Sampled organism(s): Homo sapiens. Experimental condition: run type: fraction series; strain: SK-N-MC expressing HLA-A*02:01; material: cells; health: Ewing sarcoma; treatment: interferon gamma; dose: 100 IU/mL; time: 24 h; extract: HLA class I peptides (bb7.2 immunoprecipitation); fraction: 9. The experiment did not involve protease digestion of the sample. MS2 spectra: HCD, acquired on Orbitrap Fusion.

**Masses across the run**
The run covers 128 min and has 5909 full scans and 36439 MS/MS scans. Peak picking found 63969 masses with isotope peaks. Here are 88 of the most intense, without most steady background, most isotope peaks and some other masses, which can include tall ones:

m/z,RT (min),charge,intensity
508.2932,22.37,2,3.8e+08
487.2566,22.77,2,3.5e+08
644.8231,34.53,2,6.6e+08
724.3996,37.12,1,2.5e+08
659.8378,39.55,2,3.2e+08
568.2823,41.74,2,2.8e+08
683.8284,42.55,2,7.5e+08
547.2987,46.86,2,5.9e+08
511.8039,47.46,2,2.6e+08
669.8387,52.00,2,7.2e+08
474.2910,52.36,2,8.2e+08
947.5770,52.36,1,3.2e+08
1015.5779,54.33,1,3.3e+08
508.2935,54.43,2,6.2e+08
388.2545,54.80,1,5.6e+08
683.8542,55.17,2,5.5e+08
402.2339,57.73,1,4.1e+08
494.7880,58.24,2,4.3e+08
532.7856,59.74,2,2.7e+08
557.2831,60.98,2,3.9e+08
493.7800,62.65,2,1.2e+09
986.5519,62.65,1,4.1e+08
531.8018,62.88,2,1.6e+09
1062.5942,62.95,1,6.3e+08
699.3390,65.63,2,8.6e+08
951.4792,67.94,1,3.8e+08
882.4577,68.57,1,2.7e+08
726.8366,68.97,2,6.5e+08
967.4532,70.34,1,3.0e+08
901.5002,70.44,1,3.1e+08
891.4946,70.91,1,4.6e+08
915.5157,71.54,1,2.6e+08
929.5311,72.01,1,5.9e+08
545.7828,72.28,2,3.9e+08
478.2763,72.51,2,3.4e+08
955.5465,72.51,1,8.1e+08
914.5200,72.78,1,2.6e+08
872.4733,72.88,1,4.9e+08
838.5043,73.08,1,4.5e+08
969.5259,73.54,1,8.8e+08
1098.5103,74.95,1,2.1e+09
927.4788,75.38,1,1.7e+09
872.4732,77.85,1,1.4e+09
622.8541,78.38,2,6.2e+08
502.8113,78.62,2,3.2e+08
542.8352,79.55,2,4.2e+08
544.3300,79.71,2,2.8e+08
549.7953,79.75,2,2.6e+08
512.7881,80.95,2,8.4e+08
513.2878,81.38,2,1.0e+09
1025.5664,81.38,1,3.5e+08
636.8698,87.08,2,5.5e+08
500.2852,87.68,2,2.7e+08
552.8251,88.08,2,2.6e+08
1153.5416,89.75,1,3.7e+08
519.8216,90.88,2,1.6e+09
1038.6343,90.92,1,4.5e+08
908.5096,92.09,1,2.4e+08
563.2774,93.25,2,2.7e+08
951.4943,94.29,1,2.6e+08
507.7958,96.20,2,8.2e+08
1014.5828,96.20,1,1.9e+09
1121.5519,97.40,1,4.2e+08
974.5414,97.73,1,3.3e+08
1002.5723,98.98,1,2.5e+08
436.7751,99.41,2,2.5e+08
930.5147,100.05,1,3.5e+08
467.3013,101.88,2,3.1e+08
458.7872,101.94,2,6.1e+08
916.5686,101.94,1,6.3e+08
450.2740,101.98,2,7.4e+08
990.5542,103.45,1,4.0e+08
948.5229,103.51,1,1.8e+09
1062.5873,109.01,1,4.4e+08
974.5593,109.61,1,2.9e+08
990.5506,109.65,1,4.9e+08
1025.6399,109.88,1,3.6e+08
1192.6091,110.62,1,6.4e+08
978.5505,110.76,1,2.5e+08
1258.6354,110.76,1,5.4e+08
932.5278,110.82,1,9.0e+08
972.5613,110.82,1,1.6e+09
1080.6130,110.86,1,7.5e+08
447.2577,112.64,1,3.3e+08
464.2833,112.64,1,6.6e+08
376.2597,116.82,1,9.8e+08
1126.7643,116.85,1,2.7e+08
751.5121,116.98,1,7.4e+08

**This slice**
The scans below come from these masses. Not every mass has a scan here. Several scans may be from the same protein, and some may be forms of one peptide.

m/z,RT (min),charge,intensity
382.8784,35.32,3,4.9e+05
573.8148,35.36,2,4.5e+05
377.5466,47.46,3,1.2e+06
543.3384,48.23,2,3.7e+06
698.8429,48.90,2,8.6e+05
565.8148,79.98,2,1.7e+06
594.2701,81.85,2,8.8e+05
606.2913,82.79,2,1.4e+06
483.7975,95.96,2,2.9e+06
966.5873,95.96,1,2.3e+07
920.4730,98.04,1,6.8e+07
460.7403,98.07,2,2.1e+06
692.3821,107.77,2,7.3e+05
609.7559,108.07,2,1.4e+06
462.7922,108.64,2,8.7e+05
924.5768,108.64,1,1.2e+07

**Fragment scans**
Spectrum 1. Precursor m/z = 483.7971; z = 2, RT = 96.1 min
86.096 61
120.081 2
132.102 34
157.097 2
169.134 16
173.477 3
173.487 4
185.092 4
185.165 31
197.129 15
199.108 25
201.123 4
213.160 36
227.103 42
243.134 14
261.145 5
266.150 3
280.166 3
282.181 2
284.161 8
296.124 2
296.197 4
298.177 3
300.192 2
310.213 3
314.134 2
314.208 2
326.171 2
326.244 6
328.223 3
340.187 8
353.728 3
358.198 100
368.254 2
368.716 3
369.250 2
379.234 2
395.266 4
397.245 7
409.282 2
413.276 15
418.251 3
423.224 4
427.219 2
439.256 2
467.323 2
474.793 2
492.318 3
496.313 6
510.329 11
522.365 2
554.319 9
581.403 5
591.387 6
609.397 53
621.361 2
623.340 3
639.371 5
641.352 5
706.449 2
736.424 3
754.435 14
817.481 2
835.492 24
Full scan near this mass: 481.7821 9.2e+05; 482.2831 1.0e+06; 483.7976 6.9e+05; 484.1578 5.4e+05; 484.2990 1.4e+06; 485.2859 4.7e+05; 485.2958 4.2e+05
What each peak is: 132.10 -> y1, 261.15 -> y2, 358.20 -> y3, 554.32 -> y5, 641.35 -> y6, 754.44 -> y7, 213.16 -> b2, 326.24 -> b3, 413.28 -> b4, 510.33 -> b5, 609.40 -> b6, 706.45 -> b7, 835.49 -> b8, 243.13 -> y2-H2O, 340.19 -> y3-H2O, 439.26 -> y4-H2O, 623.34 -> y6-H2O, 736.42 -> y7-H2O, 395.27 -> b4-H2O, 492.32 -> b5-H2O, 591.39 -> b6-H2O, 817.48 -> b8-H2O, 185.17 -> a2, 581.40 -> a6, 474.79 -> precursor-H2O^2, 157.10 -> SP-CO internal, 169.13 -> PV-CO internal, 185.09 -> SP internal, 197.13 -> PV internal, 199.11 -> PE-CO internal, 201.12 -> LS internal, 227.10 -> PE internal, 266.15 -> SPV-H2O internal, 280.17 -> LSP-H2O internal, 284.16 -> SPV internal, 296.20 -> LLS-H2O internal, 298.18 -> LSP internal, 314.21 -> LLS internal, 326.17 -> VPE internal, 397.25 -> LSPV internal, 423.22 -> PVPE internal, 86.10 -> imm. L/I
Proposed peptide: VLLSPVPEL
Confidence: 99%

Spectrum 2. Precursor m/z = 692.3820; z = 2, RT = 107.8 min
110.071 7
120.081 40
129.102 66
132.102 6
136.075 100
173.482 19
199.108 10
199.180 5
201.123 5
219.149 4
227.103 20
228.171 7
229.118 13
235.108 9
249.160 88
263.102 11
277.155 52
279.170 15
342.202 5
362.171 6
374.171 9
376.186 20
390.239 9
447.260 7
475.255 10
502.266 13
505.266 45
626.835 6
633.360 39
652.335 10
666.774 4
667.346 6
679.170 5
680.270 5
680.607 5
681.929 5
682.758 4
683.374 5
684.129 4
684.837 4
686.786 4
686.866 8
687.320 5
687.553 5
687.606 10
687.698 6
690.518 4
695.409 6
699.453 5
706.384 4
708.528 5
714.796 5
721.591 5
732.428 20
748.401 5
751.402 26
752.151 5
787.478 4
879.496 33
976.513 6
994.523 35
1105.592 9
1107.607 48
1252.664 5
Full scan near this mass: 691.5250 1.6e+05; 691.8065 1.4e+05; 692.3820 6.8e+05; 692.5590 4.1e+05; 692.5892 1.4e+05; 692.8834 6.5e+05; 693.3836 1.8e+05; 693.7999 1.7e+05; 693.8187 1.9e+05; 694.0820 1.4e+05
What each peak is: 132.10 -> y1, 279.17 -> y2, 633.36 -> y5, 732.43 -> y6, 994.52 -> y8, 1107.61 -> y9, 277.16 -> b2, 390.24 -> b3, 505.27 -> b4, 652.34 -> b5, 751.40 -> b6, 879.50 -> b7, 1105.59 -> b9, 1252.66 -> b10, 626.84 -> b10^2, 976.51 -> y8-H2O, 249.16 -> a2, 683.37 -> precursor-H2O^2, 199.11 -> PE-CO internal, 201.12 -> LD-CO internal, 227.10 -> PE internal, 228.17 -> VK internal, 229.12 -> LD internal, 235.11 -> DF-CO internal, 263.10 -> DF internal, 342.20 -> LLD internal, 362.17 -> DFV internal, 374.17 -> PEF internal, 376.19 -> LDF internal, 475.26 -> LDFV internal, 502.27 -> KPEF internal, 120.08 -> imm. F, 136.08 -> imm. Y
Proposed peptide: YLLDFVKPEFL
Confidence: 99%

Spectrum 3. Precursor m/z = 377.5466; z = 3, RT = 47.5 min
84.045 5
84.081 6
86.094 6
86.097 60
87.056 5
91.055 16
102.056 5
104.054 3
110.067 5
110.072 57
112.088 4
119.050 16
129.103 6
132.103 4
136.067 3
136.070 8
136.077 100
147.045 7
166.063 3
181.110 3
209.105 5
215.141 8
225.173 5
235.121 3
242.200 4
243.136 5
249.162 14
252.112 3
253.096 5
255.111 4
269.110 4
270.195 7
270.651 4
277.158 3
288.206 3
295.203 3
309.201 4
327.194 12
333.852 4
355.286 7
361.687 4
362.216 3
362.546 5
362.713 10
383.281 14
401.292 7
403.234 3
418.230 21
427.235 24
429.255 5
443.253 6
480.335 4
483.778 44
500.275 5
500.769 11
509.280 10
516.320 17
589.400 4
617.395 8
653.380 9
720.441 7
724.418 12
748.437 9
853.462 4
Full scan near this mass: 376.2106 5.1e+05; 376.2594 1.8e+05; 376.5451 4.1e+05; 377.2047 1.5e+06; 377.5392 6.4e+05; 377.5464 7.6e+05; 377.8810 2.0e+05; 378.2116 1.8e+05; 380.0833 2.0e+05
What each peak is: 132.10 -> y1, 270.20 -> b2, 383.28 -> b3, 480.34 -> b4, 617.40 -> b5, 309.20 -> b5^2, 748.44 -> b6, 443.25 -> b7^2, 500.28 -> b8^2, 242.20 -> a2, 355.29 -> a3, 589.40 -> a5, 720.44 -> a6, 86.10 -> imm. L/I, 87.06 -> imm. N, 104.05 -> imm. M, 110.07 -> imm. H, 112.09 -> imm. R-NH3
Proposed peptide: RLLPHMHNI
Confidence: 99%

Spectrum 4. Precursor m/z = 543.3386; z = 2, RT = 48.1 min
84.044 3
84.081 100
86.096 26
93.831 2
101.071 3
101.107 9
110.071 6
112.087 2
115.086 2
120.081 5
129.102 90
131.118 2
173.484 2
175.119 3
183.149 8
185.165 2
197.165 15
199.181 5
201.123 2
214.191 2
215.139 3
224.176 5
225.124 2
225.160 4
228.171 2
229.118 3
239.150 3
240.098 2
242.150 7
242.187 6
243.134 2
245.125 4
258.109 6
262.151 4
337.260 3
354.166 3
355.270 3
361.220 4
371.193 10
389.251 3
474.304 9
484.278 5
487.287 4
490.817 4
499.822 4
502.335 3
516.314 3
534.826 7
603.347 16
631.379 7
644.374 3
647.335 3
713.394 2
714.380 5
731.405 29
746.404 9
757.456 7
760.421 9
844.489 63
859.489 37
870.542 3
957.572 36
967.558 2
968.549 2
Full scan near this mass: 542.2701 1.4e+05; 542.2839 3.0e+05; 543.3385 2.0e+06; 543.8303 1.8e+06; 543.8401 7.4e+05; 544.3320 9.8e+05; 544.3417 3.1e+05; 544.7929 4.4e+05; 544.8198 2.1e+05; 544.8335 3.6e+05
What each peak is: 262.15 -> y2, 361.22 -> y3, 474.30 -> y4, 603.35 -> y5, 731.41 -> y6, 844.49 -> y7, 957.57 -> y8, 242.19 -> b2, 355.27 -> b3, 490.82 -> b8^2, 245.13 -> y2-NH3, 713.39 -> y6-H2O, 714.38 -> y6-NH3, 224.18 -> b2-H2O, 225.16 -> b2-NH3, 337.26 -> b3-H2O, 101.11 -> a1, 214.19 -> a2, 534.83 -> precursor-NH3^2, 371.19 -> LQE internal, 484.28 -> LLQE internal, 84.04 -> imm. E-H2O, 84.08 -> imm. K-NH3, 86.10 -> imm. L/I, 101.07 -> imm. Q, 112.09 -> imm. R-NH3
Proposed peptide: KLLQEIVRS
Confidence: 99%
Probably co-isolated: KVVEELTRI, 2+, precursor 543.83. Ions: 228.17 -> b2, 389.25 -> y3, 502.34 -> y4, 631.38 -> y5, 760.42 -> y6, 859.49 -> y7

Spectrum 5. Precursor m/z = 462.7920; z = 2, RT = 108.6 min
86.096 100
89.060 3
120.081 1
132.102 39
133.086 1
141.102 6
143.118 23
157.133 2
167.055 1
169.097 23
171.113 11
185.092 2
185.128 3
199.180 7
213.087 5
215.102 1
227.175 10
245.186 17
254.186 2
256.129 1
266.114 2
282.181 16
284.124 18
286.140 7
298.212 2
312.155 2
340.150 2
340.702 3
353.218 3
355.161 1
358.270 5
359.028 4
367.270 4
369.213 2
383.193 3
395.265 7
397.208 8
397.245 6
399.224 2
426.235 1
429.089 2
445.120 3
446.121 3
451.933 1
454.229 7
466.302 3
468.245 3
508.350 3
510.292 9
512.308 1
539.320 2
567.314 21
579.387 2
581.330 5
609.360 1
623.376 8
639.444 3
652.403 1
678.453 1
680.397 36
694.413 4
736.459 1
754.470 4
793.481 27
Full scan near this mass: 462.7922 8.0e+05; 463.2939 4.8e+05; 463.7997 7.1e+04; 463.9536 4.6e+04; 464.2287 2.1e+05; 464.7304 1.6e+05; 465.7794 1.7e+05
What each peak is: 132.10 -> y1, 245.19 -> y2, 358.27 -> y3, 639.44 -> y6, 754.47 -> y7, 171.11 -> b2, 286.14 -> b3, 383.19 -> b4, 454.23 -> b5, 567.31 -> b6, 680.40 -> b7, 793.48 -> b8, 227.18 -> y2-H2O, 736.46 -> y7-H2O, 143.12 -> a2, 426.24 -> a5, 539.32 -> a6, 652.40 -> a7, 141.10 -> PA-CO internal, 157.13 -> AI-CO internal, 169.10 -> PA internal, 185.09 -> DP-CO internal, 185.13 -> AI internal, 213.09 -> DP internal, 215.10 -> VD internal, 282.18 -> PAI internal, 284.12 -> DPA internal, 298.21 -> AIL internal, 312.16 -> VDP internal, 395.27 -> PAIL internal, 397.21 -> DPAI internal, 508.35 -> PAILL internal, 86.10 -> imm. L/I
Proposed peptide: AVDPAILLI
Confidence: 98%

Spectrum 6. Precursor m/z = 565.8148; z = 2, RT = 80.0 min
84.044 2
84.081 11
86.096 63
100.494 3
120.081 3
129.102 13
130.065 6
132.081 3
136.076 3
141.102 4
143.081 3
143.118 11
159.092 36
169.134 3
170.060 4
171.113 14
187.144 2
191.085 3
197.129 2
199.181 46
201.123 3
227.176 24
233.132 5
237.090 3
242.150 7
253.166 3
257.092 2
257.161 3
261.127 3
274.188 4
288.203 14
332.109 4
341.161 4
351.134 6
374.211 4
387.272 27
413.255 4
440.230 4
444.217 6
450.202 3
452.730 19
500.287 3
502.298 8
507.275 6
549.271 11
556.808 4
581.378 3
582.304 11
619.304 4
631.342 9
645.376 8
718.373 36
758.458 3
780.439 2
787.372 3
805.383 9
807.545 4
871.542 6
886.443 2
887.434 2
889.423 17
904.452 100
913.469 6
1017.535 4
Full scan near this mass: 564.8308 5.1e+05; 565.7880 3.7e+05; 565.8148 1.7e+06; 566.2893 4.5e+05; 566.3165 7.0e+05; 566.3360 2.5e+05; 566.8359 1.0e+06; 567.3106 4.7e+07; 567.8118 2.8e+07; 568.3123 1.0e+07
What each peak is: 274.19 -> y2, 387.27 -> y3, 502.30 -> y4, 631.34 -> y5, 718.37 -> y6, 904.45 -> y7, 452.73 -> y7^2, 1017.54 -> y8, 227.18 -> b2, 413.26 -> b3, 500.29 -> b4, 507.28 -> b8^2, 257.16 -> y2-NH3, 886.44 -> y7-H2O, 887.43 -> y7-NH3, 444.22 -> y7-NH3^2, 199.18 -> a2, 556.81 -> precursor-H2O^2, 332.11 -> SED internal, 84.04 -> imm. E-H2O, 86.10 -> imm. L/I, 159.09 -> imm. W
Proposed peptide: LIWSEDLRV
Confidence: 99%

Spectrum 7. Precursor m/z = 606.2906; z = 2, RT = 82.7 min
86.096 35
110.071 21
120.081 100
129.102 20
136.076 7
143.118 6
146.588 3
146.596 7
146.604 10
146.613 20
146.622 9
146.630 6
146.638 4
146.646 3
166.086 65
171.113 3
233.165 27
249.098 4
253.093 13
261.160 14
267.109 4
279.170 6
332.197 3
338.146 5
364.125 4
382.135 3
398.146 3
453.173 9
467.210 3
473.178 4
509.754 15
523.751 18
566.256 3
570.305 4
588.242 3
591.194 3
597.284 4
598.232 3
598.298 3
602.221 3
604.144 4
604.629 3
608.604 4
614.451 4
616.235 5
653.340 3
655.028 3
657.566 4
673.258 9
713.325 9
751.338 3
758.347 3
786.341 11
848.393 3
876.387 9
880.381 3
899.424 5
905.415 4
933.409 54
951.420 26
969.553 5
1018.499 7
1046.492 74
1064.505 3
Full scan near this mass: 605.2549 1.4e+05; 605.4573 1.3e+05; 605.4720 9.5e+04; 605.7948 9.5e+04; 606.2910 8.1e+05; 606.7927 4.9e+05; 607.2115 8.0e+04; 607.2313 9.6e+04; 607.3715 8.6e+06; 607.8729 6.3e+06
What each peak is: 166.09 -> y1, 279.17 -> y2, 751.34 -> y6, 880.38 -> y7, 951.42 -> y8, 1064.51 -> y9, 261.16 -> b2, 332.20 -> b3, 598.30 -> b5, 713.33 -> b6, 876.39 -> b7, 933.41 -> b8, 467.21 -> b8^2, 1046.49 -> b9, 523.75 -> b9^2, 233.17 -> a2, 570.31 -> a5, 848.39 -> a7, 905.42 -> a8, 1018.50 -> a9, 597.28 -> precursor-H2O^2, 143.12 -> GL-CO internal, 171.11 -> GL internal, 249.10 -> EH-H2O internal, 253.09 -> HD internal, 267.11 -> EH internal, 338.15 -> AEH internal, 364.13 -> EHD-H2O internal, 382.14 -> EHD internal, 453.17 -> AEHD internal, 473.18 -> HDYG internal, 86.10 -> imm. L/I, 110.07 -> imm. H, 120.08 -> imm. F, 136.08 -> imm. Y
Proposed peptide: FLAEHDYGLF
Confidence: 99%

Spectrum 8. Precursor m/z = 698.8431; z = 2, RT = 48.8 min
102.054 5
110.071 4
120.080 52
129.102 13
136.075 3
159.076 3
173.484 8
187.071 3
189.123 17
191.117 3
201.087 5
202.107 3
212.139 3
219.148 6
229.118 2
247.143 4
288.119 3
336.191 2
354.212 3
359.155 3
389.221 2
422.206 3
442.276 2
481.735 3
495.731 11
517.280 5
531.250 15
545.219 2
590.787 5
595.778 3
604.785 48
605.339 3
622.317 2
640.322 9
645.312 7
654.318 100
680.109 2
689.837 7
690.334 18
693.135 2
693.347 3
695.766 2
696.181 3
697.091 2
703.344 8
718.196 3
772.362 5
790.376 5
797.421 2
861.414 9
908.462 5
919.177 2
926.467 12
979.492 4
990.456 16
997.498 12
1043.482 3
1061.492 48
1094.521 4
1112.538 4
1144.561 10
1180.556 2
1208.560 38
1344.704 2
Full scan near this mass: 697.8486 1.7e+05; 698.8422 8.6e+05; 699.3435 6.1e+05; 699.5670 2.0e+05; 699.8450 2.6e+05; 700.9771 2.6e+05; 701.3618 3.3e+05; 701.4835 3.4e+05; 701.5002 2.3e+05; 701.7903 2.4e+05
What each peak is: 189.12 -> y2, 336.19 -> y3, 389.22 -> b3, 517.28 -> b4, 703.34 -> b6, 790.38 -> b7, 861.41 -> b8, 990.46 -> b9, 495.73 -> b9^2, 1061.49 -> b10, 531.25 -> b10^2, 1208.56 -> b11, 604.79 -> b11^2, 654.32 -> b12^2, 212.14 -> b2-CH4SO, 772.36 -> b7-H2O, 422.21 -> b8-H2O^2, 997.50 -> b10-CH4SO, 1043.48 -> b10-H2O, 1144.56 -> b11-CH4SO, 595.78 -> b11-H2O^2, 645.31 -> b12-H2O^2, 689.84 -> precursor-H2O^2, 690.33 -> precursor-NH3^2, 159.08 -> SA internal, 187.07 -> GE internal, 201.09 -> AE internal, 219.15 -> FV-CO internal, 247.14 -> FV internal, 288.12 -> ESA internal, 359.16 -> SAEA internal, 102.05 -> imm. E, 120.08 -> imm. F
Proposed peptide: KM(ox)LQGESAEAFVA
Confidence: 99%

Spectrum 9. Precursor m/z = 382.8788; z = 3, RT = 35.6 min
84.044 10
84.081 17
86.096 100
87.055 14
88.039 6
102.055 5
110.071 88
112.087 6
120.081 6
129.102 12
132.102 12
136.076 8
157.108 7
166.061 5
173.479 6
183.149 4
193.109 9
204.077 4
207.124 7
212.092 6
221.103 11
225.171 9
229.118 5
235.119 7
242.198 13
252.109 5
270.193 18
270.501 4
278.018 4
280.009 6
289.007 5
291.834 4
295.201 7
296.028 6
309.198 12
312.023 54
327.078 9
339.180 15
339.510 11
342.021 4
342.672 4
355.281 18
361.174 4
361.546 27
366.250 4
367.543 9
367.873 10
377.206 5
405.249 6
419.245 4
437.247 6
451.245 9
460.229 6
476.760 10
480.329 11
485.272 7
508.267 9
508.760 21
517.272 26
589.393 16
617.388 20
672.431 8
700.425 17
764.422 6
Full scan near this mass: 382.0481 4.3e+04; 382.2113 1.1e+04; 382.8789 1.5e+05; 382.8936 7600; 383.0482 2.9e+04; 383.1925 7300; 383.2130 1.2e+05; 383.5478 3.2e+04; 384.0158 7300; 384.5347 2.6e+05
Relative to scan 3, the neutral mass is about 16.00 Da heavier. Shared peaks include that scan's b2, b4, b5, b5^2 and y1. Shifted by that mass, divided by the ion's charge: that scan's b6 to 764.42, b7^2 to 451.25, b8^2 to 508.27.
What each peak is: 132.10 -> y1, 270.19 -> b2, 480.33 -> b4, 617.39 -> b5, 309.20 -> b5^2, 764.42 -> b6, 451.25 -> b7^2, 508.27 -> b8^2, 229.12 -> y2-NH3, 366.25 -> b3-NH3, 700.43 -> b6-CH4SO, 242.20 -> a2, 355.28 -> a3, 589.39 -> a5, 361.55 -> precursor-CH4SO^3, 377.21 -> precursor-NH3^3, 207.12 -> PH-CO internal, 235.12 -> PH internal, 252.11 -> HN internal, 86.10 -> imm. L/I, 87.06 -> imm. N, 110.07 -> imm. H, 112.09 -> imm. R-NH3
Proposed peptide: RLLPHM(ox)HNI
Confidence: 99%

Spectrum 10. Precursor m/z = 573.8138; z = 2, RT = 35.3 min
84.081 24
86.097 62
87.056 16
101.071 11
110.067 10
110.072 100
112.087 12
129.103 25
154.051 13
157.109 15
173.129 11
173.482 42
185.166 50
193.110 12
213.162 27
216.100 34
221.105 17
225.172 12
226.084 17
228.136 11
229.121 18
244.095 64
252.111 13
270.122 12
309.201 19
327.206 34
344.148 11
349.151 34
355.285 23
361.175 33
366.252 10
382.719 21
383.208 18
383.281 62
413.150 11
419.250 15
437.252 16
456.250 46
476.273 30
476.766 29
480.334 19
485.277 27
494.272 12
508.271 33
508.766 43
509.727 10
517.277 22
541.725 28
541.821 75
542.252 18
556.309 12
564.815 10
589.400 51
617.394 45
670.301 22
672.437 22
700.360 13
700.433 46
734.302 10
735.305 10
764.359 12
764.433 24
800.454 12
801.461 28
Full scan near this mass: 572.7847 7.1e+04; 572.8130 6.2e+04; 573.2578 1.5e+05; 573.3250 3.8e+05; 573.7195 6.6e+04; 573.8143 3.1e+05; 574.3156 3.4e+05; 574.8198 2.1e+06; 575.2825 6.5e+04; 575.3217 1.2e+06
The same neutral mass as scan 9, at another charge and at about the same time. Recurring here: that scan's b4, b5, b5^2, b6 and b8^2.
What each peak is: 383.21 -> y3, 764.36 -> y6, 383.28 -> b3, 480.33 -> b4, 617.39 -> b5, 309.20 -> b5^2, 764.43 -> b6, 382.72 -> b6^2, 508.27 -> b8^2, 228.14 -> y2-H2O, 229.12 -> y2-NH3, 700.36 -> y6-CH4SO, 366.25 -> b3-NH3, 700.43 -> b6-CH4SO, 355.29 -> a3, 589.40 -> a5, 541.82 -> precursor-CH4SO^2, 564.82 -> precursor-H2O^2, 86.10 -> imm. L/I, 87.06 -> imm. N, 110.07 -> imm. H, 112.09 -> imm. R-NH3
Proposed peptide: RLLPHM(ox)HNI
Confidence: 99%

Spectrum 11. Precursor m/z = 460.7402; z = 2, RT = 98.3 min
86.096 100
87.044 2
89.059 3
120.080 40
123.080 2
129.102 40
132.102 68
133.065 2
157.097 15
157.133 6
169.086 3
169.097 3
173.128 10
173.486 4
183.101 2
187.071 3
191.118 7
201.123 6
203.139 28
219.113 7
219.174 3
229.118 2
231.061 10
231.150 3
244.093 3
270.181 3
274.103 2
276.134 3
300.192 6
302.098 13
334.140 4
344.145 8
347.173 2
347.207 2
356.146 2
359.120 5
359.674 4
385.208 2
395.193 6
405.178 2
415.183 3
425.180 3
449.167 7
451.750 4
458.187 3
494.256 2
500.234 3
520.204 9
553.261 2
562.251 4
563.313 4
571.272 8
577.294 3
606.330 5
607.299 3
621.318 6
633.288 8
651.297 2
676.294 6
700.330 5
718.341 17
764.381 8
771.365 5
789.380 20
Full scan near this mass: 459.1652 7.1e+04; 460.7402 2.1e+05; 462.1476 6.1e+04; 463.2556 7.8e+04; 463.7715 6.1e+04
What each peak is: 132.10 -> y1, 203.14 -> y2, 651.30 -> y6, 764.38 -> y7, 157.10 -> b2, 270.18 -> b3, 385.21 -> b4, 500.23 -> b5, 571.27 -> b6, 718.34 -> b7, 789.38 -> b8, 633.29 -> y6-H2O, 553.26 -> b6-H2O, 700.33 -> b7-H2O, 771.37 -> b8-H2O, 129.10 -> a2, 187.07 -> DA internal, 191.12 -> AF-CO internal, 201.12 -> ID-CO internal, 219.11 -> AF internal, 229.12 -> ID internal, 231.06 -> DD internal, 302.10 -> DDA internal, 334.14 -> DAF internal, 344.15 -> IDD internal, 405.18 -> DAFA internal, 415.18 -> IDDA internal, 449.17 -> DDAF internal, 86.10 -> imm. L/I, 120.08 -> imm. F
Proposed peptide: GVIDDAFAL
Confidence: 99%

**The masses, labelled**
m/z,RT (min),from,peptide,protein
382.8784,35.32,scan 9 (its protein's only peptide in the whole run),RLLPHM(ox)HNI,TNPO1 (rests on one peptide)
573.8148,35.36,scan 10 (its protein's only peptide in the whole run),RLLPHM(ox)HNI,TNPO1 (rests on one peptide)
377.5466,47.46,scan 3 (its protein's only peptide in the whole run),RLLPHMHNI,TNPO1 (rests on one peptide)
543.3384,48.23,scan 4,KLLQEIVRS,VIRMA
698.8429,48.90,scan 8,KM(ox)LQGESAEAFVA,UTP6
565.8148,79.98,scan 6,LIWSEDLRV,ANAPC1
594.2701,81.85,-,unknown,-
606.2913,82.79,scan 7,FLAEHDYGLF,VIRMA
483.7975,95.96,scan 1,VLLSPVPEL,ANAPC1
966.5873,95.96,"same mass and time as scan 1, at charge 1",VLLSPVPEL,ANAPC1
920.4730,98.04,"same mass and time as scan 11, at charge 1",GVIDDAFAL,VIRMA
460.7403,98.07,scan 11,GVIDDAFAL,VIRMA
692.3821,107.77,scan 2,YLLDFVKPEFL,ANAPC1
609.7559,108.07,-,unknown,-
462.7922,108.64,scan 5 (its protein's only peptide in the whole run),AVDPAILLI,TSPAN33 (rests on one peptide)
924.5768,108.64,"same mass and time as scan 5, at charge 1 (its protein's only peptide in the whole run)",AVDPAILLI,TSPAN33 (rests on one peptide)

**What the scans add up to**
- Scans 1, 2 and 6: 3 peptides of Anaphase-promoting complex subunit 1 (ANAPC1, Q9H1A4). These scans cover residues 552-560, 1026-1034 and 1394-1404 of its 1944 residues.
- Scans 4, 7 and 11: 3 peptides of Protein virilizer homolog (VIRMA, Q69YN4). These scans cover residues 751-759, 1156-1164 and 1353-1362 of its 1812 residues.